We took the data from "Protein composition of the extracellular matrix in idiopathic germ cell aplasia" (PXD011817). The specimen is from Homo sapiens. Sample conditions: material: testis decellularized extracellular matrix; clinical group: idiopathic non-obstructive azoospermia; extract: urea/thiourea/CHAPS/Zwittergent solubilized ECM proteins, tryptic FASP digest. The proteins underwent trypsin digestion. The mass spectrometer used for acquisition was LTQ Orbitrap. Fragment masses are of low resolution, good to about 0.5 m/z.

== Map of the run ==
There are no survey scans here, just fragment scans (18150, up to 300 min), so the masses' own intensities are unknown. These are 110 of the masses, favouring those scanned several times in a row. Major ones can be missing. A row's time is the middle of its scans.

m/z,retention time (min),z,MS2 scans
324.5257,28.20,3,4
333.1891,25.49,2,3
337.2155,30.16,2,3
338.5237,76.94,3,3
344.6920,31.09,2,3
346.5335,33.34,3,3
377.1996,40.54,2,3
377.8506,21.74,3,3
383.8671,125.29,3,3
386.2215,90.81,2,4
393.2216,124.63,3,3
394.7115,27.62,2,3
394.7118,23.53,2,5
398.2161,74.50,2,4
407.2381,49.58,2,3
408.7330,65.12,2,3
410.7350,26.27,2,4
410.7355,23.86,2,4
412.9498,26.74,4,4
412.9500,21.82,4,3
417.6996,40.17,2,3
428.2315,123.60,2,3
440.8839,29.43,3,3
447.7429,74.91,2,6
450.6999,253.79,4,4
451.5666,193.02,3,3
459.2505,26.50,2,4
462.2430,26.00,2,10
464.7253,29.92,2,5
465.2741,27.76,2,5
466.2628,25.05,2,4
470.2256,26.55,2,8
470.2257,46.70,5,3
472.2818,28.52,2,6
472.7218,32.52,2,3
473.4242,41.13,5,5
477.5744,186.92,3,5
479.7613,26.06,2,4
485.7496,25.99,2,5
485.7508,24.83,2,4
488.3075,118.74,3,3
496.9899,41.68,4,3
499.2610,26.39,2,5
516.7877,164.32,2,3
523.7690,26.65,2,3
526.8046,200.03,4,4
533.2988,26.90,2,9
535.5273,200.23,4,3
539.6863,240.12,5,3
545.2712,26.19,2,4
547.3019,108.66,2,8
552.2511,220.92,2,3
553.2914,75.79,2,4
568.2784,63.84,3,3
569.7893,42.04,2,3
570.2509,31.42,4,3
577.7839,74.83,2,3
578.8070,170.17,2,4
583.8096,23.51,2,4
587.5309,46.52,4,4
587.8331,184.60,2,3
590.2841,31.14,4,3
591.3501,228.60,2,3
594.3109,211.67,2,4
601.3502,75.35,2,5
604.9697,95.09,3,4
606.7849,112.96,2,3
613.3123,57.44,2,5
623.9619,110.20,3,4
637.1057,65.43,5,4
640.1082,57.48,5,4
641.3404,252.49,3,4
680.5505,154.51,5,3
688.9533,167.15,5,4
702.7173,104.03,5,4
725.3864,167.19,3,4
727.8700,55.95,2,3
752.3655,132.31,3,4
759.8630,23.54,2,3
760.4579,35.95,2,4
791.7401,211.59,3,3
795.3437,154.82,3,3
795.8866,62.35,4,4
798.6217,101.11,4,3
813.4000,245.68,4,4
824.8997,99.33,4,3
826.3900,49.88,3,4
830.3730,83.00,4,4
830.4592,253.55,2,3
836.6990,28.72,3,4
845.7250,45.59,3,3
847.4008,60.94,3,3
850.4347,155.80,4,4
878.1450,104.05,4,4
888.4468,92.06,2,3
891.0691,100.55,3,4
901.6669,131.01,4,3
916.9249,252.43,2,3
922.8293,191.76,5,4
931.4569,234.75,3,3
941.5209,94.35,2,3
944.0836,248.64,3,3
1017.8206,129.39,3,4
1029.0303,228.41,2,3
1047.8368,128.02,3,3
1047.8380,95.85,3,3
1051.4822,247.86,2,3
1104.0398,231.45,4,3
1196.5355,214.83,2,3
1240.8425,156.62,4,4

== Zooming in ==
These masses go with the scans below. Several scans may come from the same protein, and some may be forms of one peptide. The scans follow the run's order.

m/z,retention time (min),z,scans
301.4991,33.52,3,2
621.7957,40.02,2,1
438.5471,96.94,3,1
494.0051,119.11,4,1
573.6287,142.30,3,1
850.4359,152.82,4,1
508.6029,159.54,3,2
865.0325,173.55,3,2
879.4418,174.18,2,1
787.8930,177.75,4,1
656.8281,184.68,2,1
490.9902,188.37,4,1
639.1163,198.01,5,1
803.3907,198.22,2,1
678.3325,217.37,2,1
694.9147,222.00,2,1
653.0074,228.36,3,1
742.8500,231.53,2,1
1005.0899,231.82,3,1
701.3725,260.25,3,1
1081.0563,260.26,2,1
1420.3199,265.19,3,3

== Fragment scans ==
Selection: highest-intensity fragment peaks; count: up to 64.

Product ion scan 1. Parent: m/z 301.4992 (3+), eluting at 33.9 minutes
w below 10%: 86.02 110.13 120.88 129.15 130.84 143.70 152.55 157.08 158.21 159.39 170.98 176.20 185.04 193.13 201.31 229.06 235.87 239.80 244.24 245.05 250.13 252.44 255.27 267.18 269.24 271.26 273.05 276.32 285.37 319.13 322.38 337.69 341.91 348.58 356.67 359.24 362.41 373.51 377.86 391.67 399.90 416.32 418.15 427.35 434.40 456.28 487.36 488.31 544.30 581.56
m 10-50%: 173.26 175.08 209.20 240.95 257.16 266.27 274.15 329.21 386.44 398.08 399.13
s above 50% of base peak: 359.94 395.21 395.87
Ranking: {"QETQQLR": 0.60, "anything else": 0.40}
Assigned peaks:
y1+: 175.08
y3+: 416.32
y4+: 544.30
y4++: 273.05
b3+: 359.24
b4+: 487.36
b4+ 13C: 488.31

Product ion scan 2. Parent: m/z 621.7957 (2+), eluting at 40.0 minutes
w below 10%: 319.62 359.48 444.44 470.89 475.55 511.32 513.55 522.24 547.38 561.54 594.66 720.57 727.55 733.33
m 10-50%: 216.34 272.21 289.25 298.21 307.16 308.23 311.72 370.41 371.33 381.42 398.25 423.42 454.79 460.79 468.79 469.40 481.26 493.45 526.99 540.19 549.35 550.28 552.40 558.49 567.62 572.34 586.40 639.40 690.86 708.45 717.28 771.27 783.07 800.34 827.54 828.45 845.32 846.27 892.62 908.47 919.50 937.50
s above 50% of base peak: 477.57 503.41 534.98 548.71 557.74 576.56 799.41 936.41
Ranking: {"RGLAPGSC(+57.02)HC(+57.02)K": 0.95}
Protein: Laminin subunit alpha-2 (LAMA2, P24043)
Assigned peaks:
y2+: 307.16
y7+: 845.32
y7++: 423.42
b4+: 398.25
b6+: 552.40
b7+: 639.40
b8+: 799.41
b9+: 936.41
b9++: 468.79
b10++: 548.71
b8+ 13C: 800.34
y7+ 13C: 846.27
b9+ 13C: 937.50

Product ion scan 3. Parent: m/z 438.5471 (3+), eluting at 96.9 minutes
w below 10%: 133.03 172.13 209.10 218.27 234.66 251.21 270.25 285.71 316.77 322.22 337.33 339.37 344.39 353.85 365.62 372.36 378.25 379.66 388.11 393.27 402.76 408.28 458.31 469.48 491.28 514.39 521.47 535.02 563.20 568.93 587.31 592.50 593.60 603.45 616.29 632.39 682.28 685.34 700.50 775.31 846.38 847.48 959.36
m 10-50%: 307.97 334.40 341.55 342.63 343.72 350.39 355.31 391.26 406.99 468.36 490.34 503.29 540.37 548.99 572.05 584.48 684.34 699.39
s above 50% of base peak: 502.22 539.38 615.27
Ranking: {"QARKMC(+57.02)NYDK": 0.80, "anything else": 0.20}
Protein: Histone-lysine N-methyltransferase ASH1L (ASH1L, Q9NR48), if the peptide is right
Assigned peaks:
y4+: 539.38
y5+: 699.39
y5++: 350.39
y9++: 593.60
b5+: 615.27
b6+: 775.31
y3-NH3+: 408.28
y6-H2O++: 406.99
y8-H2O++: 548.99
a2+: 172.13
b9++ or y9-H2O++: 584.48
y4+ 13C: 540.37
b5+ 13C: 616.29
y5+ 13C: 700.50

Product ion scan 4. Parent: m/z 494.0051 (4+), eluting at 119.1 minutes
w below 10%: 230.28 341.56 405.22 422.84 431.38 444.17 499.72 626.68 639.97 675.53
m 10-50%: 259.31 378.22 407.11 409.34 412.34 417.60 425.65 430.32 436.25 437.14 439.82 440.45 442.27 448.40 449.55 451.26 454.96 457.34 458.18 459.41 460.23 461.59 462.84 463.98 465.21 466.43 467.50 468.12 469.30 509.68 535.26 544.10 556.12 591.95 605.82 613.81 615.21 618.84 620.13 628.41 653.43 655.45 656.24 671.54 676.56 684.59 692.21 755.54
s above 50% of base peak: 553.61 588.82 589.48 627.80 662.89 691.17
Ranking: no reliable match

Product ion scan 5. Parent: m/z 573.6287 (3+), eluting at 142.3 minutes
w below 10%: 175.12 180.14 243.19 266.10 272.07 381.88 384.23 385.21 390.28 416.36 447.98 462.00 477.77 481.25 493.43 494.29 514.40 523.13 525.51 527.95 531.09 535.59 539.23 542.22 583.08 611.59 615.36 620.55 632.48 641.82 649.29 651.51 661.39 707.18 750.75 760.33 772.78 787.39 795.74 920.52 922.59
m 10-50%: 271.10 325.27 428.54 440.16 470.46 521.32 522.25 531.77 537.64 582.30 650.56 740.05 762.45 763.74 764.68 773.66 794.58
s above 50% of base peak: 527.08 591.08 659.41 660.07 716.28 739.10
Ranking: {"QC(+57.02)IHQLC(+57.02)FTSLRR": 0.99}
Protein: Microfibrillar-associated protein 5 (MFAP5, Q13361)
Assigned peaks:
y1+: 175.12
y5+: 632.48
y6++: 390.28
y7++: 470.46
y8++: 527.08
y9++: 591.08
y10++: 659.41
y10+++: 440.16
y11++: 716.28
y11+++: 477.77
b4+: 539.23
b12++: 772.78
y4-NH3+: 514.40
y5-NH3+: 615.36
y10-H2O++: 650.56
b2-H2O+: 271.10
b3-H2O+: 384.23
b4-H2O+: 521.32
b4-NH3+: 522.25
b5-H2O+: 649.29
y6-NH3+ or b6-H2O+: 762.45

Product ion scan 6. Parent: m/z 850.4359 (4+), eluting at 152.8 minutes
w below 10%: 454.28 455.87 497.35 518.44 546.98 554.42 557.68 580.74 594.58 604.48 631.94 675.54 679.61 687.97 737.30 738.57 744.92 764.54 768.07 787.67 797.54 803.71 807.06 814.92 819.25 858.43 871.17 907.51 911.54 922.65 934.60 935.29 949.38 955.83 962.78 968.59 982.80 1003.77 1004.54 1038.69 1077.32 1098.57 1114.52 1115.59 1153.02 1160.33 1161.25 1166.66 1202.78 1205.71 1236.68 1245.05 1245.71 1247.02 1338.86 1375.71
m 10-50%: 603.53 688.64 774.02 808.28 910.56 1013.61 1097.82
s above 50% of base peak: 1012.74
Ranking: {"LEEFC(+57.02)NLIGEDC(+57.02)LGLFIIFGM(+15.99)PGKPKDIR via the M+1 peak": 0.35, "LEEFC(+57.02)NLIGEDC(+57.02)LGLFIIFGMP(+15.99)GKPKDIR via the M+1 peak": 0.15, "LEEFC(+57.02)N(+0.98)LIGEDC(+57.02)LGLFIIFGM(+15.99)PGKPKDIR": 0.10, "anything else": 0.40}
Protein: Rab15 effector protein (REP15, Q6BDI9), if the peptide is right
Assigned peaks for the first candidate:
y8+: 910.56
y10+: 1114.52
b10+: 1205.71
b10++: 603.53
b17++: 1012.74
b17-H2O++ or y26-H2O+++: 1003.77
y8+ 13C: 911.54
y10+ 13C: 1115.59

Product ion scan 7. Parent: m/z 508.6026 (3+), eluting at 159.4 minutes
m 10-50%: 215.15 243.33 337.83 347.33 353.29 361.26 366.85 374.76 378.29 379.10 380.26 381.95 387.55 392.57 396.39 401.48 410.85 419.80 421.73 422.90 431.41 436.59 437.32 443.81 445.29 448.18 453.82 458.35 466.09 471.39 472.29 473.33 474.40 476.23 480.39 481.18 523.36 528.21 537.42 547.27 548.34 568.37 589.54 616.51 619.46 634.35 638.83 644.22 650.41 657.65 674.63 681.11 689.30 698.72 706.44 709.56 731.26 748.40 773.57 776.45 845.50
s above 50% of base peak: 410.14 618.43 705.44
Ranking: {"AGKVDYNASAWLTK": 0.99}
Protein: Myosin-11 (MYH11, P35749)
Assigned peaks:
y3+: 361.26
y4+: 547.27
y5+: 618.43
y6+: 705.44
y7+: 776.45
b7+: 748.40
b7++: 374.76
b8++: 410.14
b9++: 453.82
b12++: 638.83
b6+ or y11++: 634.35
y4+ 13C: 548.34
y5+ 13C: 619.46
y6+ 13C: 706.44

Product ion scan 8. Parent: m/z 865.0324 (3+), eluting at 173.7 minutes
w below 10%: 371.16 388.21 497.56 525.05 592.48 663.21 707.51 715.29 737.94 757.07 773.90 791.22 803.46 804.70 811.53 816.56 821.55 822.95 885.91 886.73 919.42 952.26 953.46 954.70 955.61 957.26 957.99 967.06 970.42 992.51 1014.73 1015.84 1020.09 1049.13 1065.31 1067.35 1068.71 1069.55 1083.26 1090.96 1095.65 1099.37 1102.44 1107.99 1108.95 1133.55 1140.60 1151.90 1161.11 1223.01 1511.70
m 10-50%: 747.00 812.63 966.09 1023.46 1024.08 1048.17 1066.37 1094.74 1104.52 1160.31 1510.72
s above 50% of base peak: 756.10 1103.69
Ranking: {"C(+57.02)NLC(+57.02)DC(+57.02)FLPGTDATTC(+57.02)DSETKK": 0.99}
Protein: Laminin subunit alpha-2 (LAMA2, P24043)
Assigned peaks:
y5+: 592.48
y9+: 1069.55
y10+: 1140.60
y14+: 1510.72
y14++: 756.10
y15++: 812.63
y16++: 885.91
y17++: 966.09
y18++: 1023.46
y19++: 1103.69
b3+: 388.21
b5+: 663.21
b7+: 970.42
y14-H2O++: 747.00
y19-H2O++: 1094.74
b7-NH3+: 953.46
b8-NH3+: 1066.37
y20++ or b20++: 1160.31
b8-NH3+ 13C: 1067.35
y14+ 13C: 1511.70

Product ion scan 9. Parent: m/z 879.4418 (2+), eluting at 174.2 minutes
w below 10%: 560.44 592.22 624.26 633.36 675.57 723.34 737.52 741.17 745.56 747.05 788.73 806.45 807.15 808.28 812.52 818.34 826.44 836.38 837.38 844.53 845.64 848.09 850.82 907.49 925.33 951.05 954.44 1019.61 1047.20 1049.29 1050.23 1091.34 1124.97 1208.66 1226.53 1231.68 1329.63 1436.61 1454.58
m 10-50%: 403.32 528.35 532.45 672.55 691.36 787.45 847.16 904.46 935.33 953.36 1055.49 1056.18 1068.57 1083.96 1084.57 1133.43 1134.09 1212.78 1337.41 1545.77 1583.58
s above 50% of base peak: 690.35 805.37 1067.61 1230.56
Ranking: {"VITDVYYVDGTEVER": 0.99}
Protein: TP53-binding protein 1 (TP53BP1, Q12888)
Assigned peaks:
y4+: 532.45
y5+: 633.36
y6+: 690.35
y7+: 805.37
y8+: 904.46
y9+: 1067.61
y10+: 1230.56
y11+: 1329.63
y13+: 1545.77
b5+: 528.35
b6+: 691.36
b8+: 953.36
b9+: 1068.57
b11+: 1226.53
b13+: 1454.58
y7-H2O+: 787.45
b7-H2O+: 836.38
b11-H2O+: 1208.66
a7+: 826.44
y3+ or y7++: 403.32
y7+ 13C: 806.45
b7-H2O+ 13C: 837.38
b8+ 13C: 954.44
y10+ 13C: 1231.68

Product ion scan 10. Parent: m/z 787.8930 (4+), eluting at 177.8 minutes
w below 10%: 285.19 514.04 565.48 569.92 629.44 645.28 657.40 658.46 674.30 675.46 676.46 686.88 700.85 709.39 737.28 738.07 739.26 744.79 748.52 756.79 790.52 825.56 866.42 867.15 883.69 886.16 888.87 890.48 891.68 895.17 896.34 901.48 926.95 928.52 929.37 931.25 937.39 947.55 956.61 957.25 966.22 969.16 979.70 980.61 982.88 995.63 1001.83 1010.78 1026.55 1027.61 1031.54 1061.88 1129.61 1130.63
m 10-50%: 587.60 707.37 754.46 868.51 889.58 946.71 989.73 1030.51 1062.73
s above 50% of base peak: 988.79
Ranking: {"GKWERPFEVKDTEEEDFHVDQVTTVK": 0.99}
Protein: Alpha-1-antitrypsin (SERPINA1, P01009)
Assigned peaks:
y6+: 675.46
y7+: 790.52
y8+: 889.58
y9+: 1026.55
y16++: 946.71
y18+++: 707.37
b6+: 754.46
b7+: 901.48
b8+: 1030.51
b9+: 1129.61
b14++: 866.42
b21+++: 868.51
b16-H2O++: 979.70
y10++ or y15-NH3+++: 587.60
b16++ or y24+++: 988.79
y6+ 13C: 676.46
y8+ 13C: 890.48
y9+ 13C: 1027.61
b8+ 13C: 1031.54

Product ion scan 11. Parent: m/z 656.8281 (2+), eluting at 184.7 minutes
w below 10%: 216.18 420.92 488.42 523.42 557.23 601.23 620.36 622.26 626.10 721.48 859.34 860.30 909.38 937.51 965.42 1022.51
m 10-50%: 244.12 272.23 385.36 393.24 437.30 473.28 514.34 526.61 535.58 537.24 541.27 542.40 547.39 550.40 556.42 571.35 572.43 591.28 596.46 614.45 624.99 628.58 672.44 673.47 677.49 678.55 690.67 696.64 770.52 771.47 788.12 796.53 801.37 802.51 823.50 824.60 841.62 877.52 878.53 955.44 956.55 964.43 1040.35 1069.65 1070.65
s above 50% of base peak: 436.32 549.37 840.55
Ranking: {"GWNDYKLGFGR": 0.99}
Protein: Microfibril-associated glycoprotein 4 (MFAP4, P55083)
Assigned peaks:
y4+: 436.32
y5+: 549.37
y6+: 677.49
y7+: 840.55
y7++: 420.92
y8+: 955.44
y9+: 1069.65
y9++: 535.58
y10++: 628.58
b2+: 244.12
b4+: 473.28
b7+: 877.52
y7-NH3+: 823.50
y8-H2O+: 937.51
a2+: 216.18
y4+ 13C: 437.30
y5+ 13C: 550.40
y6+ 13C: 678.55
y7+ 13C: 841.62
b7+ 13C: 878.53
y8+ 13C: 956.55
y9+ 13C: 1070.65

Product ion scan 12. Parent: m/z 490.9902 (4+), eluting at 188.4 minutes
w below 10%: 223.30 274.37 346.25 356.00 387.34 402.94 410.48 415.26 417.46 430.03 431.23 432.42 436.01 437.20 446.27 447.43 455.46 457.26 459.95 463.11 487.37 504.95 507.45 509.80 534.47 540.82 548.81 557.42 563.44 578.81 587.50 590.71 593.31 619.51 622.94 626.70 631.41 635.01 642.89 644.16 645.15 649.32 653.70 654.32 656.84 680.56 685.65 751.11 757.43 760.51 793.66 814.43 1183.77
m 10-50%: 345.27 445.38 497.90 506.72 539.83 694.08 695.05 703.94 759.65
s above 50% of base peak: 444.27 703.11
Ranking: {"GTPMGMPPPGMRPPPPGMR": 0.95}
Protein: Small nuclear ribonucleoprotein-associated proteins B and B' (SNRPB, P14678)
Assigned peaks:
y14++: 759.65
y14+++: 506.72
b5+: 444.27
b14++: 703.11
y3-H2O+: 345.27
y12++ or b13-H2O++: 645.15
y13++ or b14-H2O++: 694.08
b5+ 13C: 445.38

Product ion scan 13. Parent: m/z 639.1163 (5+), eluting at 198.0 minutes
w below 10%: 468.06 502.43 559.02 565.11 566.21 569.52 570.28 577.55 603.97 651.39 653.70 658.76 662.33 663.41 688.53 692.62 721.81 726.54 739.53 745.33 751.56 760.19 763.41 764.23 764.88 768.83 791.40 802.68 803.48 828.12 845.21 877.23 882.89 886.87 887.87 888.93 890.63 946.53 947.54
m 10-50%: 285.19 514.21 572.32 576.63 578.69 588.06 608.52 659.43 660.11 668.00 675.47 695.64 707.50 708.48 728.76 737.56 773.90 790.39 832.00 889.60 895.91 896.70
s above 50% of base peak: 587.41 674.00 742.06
Ranking: {"(+43.01)-GKWERPFEVKDTEEEDFHVDQVTTVK": 0.45, "GKWERPFEVK(+43.01)DTEEEDFHVDQVTTVK": 0.35, "GK(+43.01)WERPFEVKDTEEEDFHVDQVTTVK": 0.05}
Protein: Alpha-1-antitrypsin (SERPINA1, P01009)
Assigned peaks for the first candidate:
y6+: 675.47
y7+: 790.39
y8+: 889.60
y13++: 773.90
y16++: 946.53
b14++: 887.87
b16+++ or y17+++: 674.00
y7+ 13C: 791.40
y8+ 13C: 890.63

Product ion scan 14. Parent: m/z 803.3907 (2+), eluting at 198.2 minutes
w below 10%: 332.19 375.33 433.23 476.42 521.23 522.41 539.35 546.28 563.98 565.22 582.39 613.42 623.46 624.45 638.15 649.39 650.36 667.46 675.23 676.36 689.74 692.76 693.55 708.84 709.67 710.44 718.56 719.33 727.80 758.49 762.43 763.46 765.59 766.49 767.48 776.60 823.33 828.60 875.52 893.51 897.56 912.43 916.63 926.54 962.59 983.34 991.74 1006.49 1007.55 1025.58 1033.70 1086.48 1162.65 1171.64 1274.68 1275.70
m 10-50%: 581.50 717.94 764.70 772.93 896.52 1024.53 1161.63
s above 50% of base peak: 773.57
Ranking: {"(+43.01)-QC(+57.02)IHQLC(+57.02)FTSLR": 0.90}
Protein: Microfibrillar-associated protein 5 (MFAP5, Q13361)
Assigned peaks:
y3+: 375.33
y4+: 476.42
y5+: 623.46
y7+: 896.52
y8+: 1024.53
y9+: 1161.63
y9++: 581.50
y10+: 1274.68
y11++: 717.94
b2+: 332.19
b5+: 710.44
b6+: 823.33
b7+: 983.34
y8-H2O+: 1006.49
y8-NH3+: 1007.55
b5-NH3+: 693.55
y5+ 13C: 624.45
y7+ 13C: 897.56
y8+ 13C: 1025.58
y9+ 13C: 1162.65
y10+ 13C: 1275.70

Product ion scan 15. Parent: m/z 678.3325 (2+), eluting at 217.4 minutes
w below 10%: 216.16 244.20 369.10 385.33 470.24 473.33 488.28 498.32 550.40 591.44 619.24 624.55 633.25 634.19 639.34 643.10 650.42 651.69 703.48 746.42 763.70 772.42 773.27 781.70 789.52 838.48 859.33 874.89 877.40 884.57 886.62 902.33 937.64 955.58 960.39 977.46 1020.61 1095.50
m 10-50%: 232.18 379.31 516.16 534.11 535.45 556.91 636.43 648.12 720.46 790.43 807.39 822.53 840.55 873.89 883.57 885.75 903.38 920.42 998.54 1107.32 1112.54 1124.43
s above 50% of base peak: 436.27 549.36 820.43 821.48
Compared with scan 11, the neutral mass is about 43.01 Da heavier. Shared peaks include scan 11's b2+, b4+, y4+ and y5+. Shifted by that mass: that scan's b7+ to 920.42, y6+ to 720.46, y7+ to 883.57, y8+ to 998.54, y9+ to 1112.54.
Ranking: {"GWNDYK(+43.01)LGFGR": 0.90}
Protein: Microfibril-associated glycoprotein 4 (MFAP4, P55083)
Assigned peaks:
y2+: 232.18
y3+: 379.31
y4+: 436.27
y5+: 549.36
y6+: 720.46
y7+: 883.57
y8+: 998.54
y9+: 1112.54
y9++: 556.91
b2+: 244.20
b4+: 473.33
b6+: 807.39
b7+: 920.42
b8+: 977.46
b9+: 1124.43
b10++: 591.44
y6-NH3+: 703.48
b5-NH3+: 619.24
b6-NH3+: 790.43
b7-NH3+: 903.38
b8-NH3+: 960.39
a2+: 216.16
y5+ 13C: 550.40
y7+ 13C: 884.57

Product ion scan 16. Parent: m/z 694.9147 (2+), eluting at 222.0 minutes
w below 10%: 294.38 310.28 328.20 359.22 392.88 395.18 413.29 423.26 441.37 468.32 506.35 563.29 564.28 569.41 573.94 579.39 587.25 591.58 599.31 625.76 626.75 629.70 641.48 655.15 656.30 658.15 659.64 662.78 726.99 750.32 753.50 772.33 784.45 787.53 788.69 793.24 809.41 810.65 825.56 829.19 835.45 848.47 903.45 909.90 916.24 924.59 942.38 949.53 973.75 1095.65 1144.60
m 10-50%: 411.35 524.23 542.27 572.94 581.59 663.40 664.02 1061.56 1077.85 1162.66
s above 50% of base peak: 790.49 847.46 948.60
Ranking: {"IITLTGPTNAIFK": 0.99}
Protein: Poly(rC)-binding protein 1 (PCBP1, Q15365)
Assigned peaks:
y7+: 790.49
y8+: 847.46
y9+: 948.60
y10+: 1061.56
y11+: 1162.66
b3+: 328.20
b4+: 441.37
b5+: 542.27
b6+: 599.31
b11+: 1095.65
y7-H2O+: 772.33
y11-H2O+: 1144.60
y11-H2O++: 572.94
b3-H2O+: 310.28
b4-H2O+: 423.26
b5-H2O+: 524.23
a4+: 413.29
y8+ 13C: 848.47
y9+ 13C: 949.53

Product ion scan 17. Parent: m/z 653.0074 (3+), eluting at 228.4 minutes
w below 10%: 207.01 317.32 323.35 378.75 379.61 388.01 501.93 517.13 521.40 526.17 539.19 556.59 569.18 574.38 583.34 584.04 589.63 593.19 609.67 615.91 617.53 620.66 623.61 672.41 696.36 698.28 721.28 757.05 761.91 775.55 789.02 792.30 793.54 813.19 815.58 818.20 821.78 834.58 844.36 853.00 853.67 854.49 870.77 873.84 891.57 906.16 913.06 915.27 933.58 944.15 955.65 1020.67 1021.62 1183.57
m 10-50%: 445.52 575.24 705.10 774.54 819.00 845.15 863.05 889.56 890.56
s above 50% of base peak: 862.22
Ranking: {"AYSNIKDYIDEAEKVAK": 0.99}
Protein: Laminin subunit alpha-2 (LAMA2, P24043)
Assigned peaks:
y3+: 317.32
y7+: 774.54
y8+: 889.56
y9++: 501.93
y12++: 705.10
y13++: 761.91
y15++: 862.22
b8+: 955.65
b10+: 1183.57
b13++: 757.05
b15++: 870.77
b16++: 906.16
y15-H2O++: 853.00
y4+ or y8++: 445.52
y7+ 13C: 775.55
y8+ 13C: 890.56

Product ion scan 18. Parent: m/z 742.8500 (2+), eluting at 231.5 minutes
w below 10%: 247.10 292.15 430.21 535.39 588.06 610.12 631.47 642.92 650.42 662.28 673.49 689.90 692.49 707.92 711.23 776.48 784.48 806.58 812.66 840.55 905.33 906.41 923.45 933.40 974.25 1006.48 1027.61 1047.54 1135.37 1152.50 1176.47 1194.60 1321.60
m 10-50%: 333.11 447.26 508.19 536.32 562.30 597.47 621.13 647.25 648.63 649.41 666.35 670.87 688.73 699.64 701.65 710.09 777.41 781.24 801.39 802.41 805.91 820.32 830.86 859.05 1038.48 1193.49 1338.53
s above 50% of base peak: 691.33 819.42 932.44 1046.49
Ranking: {"SGFFNLQEDNWK": 0.99}
Protein: Laminin subunit alpha-2 (LAMA2, P24043)
Assigned peaks:
y2+: 333.11
y3+: 447.26
y4+: 562.30
y5+: 691.33
y6+: 819.42
y7+: 932.44
y8+: 1046.49
y9+: 1193.49
y9++: 597.47
y10++: 670.87
y11++: 699.64
b3+: 292.15
b6+: 666.35
b8+: 923.45
b9+: 1038.48
b10+: 1152.50
b11+: 1338.53
y3-NH3+: 430.21
y6-H2O+: 801.39
y9-NH3+: 1176.47
b5-H2O+: 535.39
b5-NH3+: 536.32
b7-H2O+: 776.48
b7-NH3+: 777.41
b10-NH3+: 1135.37
b11-NH3+: 1321.60
y5+ 13C: 692.49
y6+ 13C: 820.32
y7+ 13C: 933.40
y8+ 13C: 1047.54
y9+ 13C: 1194.60

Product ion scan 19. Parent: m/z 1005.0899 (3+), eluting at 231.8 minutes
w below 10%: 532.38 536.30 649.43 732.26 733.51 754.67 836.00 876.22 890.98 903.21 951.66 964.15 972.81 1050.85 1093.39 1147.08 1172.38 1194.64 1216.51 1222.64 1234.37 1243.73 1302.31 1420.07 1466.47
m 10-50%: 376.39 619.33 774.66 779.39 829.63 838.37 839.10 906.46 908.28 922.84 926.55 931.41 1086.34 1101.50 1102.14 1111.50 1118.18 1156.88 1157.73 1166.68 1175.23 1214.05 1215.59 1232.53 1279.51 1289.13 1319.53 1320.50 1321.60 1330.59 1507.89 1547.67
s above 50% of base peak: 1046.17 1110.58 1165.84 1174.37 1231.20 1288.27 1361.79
Ranking: {"SGFFNLQEDNWKGC(+57.02)DEC(+57.02)FC(+57.02)SGVSNR": 0.99}
Protein: Laminin subunit alpha-2 (LAMA2, P24043)
Assigned peaks:
y3+: 376.39
y5+: 532.38
y6+: 619.33
y7+: 779.39
y8+: 926.55
y10+: 1215.59
y11+: 1330.59
y13+: 1547.67
y13++: 774.66
y14++: 838.37
y15++: 931.41
y17++: 1046.17
y18++: 1110.58
y19++: 1174.37
y20++: 1231.20
y21++: 1288.27
y22++: 1361.79
y22+++: 908.28
b18++: 1118.18
b22++: 1319.53
b24++: 1420.07
y14-H2O++: 829.63
y18-H2O++: 1101.50
b5-NH3+: 536.30
b6-NH3+: 649.43
b8-NH3+: 906.46
b11-NH3+: 1321.60
b15-H2O++: 890.98
b20-H2O++: 1232.53
y10+ 13C: 1216.51

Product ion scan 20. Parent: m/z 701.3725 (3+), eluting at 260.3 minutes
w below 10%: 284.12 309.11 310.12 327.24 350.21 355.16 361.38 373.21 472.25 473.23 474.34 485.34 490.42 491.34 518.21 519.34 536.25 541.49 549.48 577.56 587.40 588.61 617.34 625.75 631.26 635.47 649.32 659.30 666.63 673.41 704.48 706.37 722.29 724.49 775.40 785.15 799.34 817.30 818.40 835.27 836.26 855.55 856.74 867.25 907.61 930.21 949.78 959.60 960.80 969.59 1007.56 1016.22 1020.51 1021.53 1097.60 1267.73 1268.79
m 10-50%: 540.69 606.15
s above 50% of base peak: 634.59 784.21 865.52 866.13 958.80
Ranking: {"ADGEYWLGLQNMHLLTLK": 0.90}
Protein: Microfibril-associated glycoprotein 4 (MFAP4, P55083)
Assigned peaks:
y3+: 361.38
y5+: 587.40
y6+: 724.49
y8+: 969.59
y8++: 485.34
y9+: 1097.60
y9++: 549.48
y10++: 606.15
y11+: 1267.73
y11++: 634.59
y13++: 784.21
y14++: 865.52
y15++: 930.21
y16++: 958.80
y17++: 1016.22
b4+: 373.21
b5+: 536.25
b6+: 722.29
b7+: 835.27
b4-H2O+: 355.16
b5-H2O+: 518.21
b7-H2O+: 817.30
y9-H2O++ or y9-NH3++: 540.69
b5-H2O+ 13C: 519.34
b7-H2O+ 13C: 818.40
b7+ 13C: 836.26

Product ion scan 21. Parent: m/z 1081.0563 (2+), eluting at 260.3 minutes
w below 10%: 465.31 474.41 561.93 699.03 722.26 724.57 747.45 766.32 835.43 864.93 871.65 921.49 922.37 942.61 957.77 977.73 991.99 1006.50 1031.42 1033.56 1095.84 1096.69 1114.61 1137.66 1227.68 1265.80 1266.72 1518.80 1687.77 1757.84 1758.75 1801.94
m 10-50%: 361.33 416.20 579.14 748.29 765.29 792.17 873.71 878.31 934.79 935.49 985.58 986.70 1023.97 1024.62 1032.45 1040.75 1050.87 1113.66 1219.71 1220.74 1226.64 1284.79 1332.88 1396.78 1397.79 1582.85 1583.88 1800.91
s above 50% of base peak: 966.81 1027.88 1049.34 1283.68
Ranking: {"(+43.01)-ADGEYWLGLQNM(+15.99)HLLTLK": 0.85, "anything else": 0.15}
Protein: Microfibril-associated glycoprotein 4 (MFAP4, P55083)
Assigned peaks:
y3+: 361.33
y4+: 474.41
y6+: 724.57
y7+: 871.65
y8+: 985.58
y9+: 1113.66
y10+: 1226.64
y11+: 1283.68
y12+: 1396.78
y12++: 699.03
y13+: 1582.85
y13++: 792.17
y14++: 873.71
y16++: 966.81
y17++: 1023.97
b4+: 416.20
b5+: 579.14
b6+: 765.29
b7+: 878.31
b8+: 935.49
b14+: 1687.77
b15+: 1800.91
y9-NH3+: 1096.69
y11-H2O+: 1265.80
b6-NH3+: 748.29
b9-NH3+: 1031.42
b6+ 13C: 766.32
y8+ 13C: 986.70
y9+ 13C: 1114.61
y10+ 13C: 1227.68
y11+ 13C: 1284.79
y12+ 13C: 1397.79
y13+ 13C: 1583.88
b15+ 13C: 1801.94

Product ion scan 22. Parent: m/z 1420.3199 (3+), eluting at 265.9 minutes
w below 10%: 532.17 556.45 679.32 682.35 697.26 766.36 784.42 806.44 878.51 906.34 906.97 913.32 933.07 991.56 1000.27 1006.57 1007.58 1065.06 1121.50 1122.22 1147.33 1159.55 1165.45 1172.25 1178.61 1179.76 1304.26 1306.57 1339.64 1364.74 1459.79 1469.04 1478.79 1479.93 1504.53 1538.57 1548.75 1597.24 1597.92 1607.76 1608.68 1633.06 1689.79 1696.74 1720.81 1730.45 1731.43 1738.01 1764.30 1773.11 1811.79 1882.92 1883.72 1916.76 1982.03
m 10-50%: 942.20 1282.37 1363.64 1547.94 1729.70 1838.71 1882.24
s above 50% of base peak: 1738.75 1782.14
Ranking: unknown

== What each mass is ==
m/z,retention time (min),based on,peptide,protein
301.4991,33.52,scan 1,QETQQLR (uncertain),-
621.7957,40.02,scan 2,RGLAPGSC(+57.02)HC(+57.02)K,LAMA2
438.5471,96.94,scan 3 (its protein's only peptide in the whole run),QARKMC(+57.02)NYDK (uncertain),"ASH1L, if the peptide is right (rests on one peptide)"
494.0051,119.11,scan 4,unlabelled,-
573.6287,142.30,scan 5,QC(+57.02)IHQLC(+57.02)FTSLRR,MFAP5
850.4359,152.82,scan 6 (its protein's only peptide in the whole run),LEEFC(+57.02)NLIGEDC(+57.02)LGLFIIFGM(+15.99)PGKPKDIR via the M+1 peak (only a guess),"REP15, if the peptide is right (rests on one peptide)"
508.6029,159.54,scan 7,AGKVDYNASAWLTK,MYH11
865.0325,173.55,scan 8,C(+57.02)NLC(+57.02)DC(+57.02)FLPGTDATTC(+57.02)DSETKK,LAMA2
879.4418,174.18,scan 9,VITDVYYVDGTEVER,TP53BP1
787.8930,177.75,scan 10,GKWERPFEVKDTEEEDFHVDQVTTVK,SERPINA1
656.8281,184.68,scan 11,GWNDYKLGFGR,MFAP4
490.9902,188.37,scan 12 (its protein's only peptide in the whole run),GTPMGMPPPGMRPPPPGMR,SNRPB (rests on one peptide)
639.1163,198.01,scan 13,(+43.01)-GKWERPFEVKDTEEEDFHVDQVTTVK (site uncertain),SERPINA1
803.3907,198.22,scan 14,(+43.01)-QC(+57.02)IHQLC(+57.02)FTSLR,MFAP5
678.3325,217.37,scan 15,GWNDYK(+43.01)LGFGR,MFAP4
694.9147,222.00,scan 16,IITLTGPTNAIFK,PCBP1
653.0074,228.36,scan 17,AYSNIKDYIDEAEKVAK,LAMA2
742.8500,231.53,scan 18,SGFFNLQEDNWK,LAMA2
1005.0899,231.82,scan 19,SGFFNLQEDNWKGC(+57.02)DEC(+57.02)FC(+57.02)SGVSNR,LAMA2
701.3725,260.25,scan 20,ADGEYWLGLQNMHLLTLK,MFAP4
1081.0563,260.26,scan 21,(+43.01)-ADGEYWLGLQNM(+15.99)HLLTLK,MFAP4
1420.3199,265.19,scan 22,unlabelled,-

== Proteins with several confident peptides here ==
- Scans 2, 8, 17, 18 and 19: 5 peptides of Laminin subunit alpha-2 (LAMA2, P24043). These scans cover residues 435-445, 502-526, 1103-1124 and 1927-1943 of its 3122 residues.
- Scans 5 and 14: 2 peptides of Microfibrillar-associated protein 5 (MFAP5, Q13361). These scans cover residues 103-115 of its 173 residues.
- Scans 11, 15, 20 and 21: 2 peptides of Microfibril-associated glycoprotein 4 (MFAP4, P55083). These scans cover residues 95-123 of its 255 residues.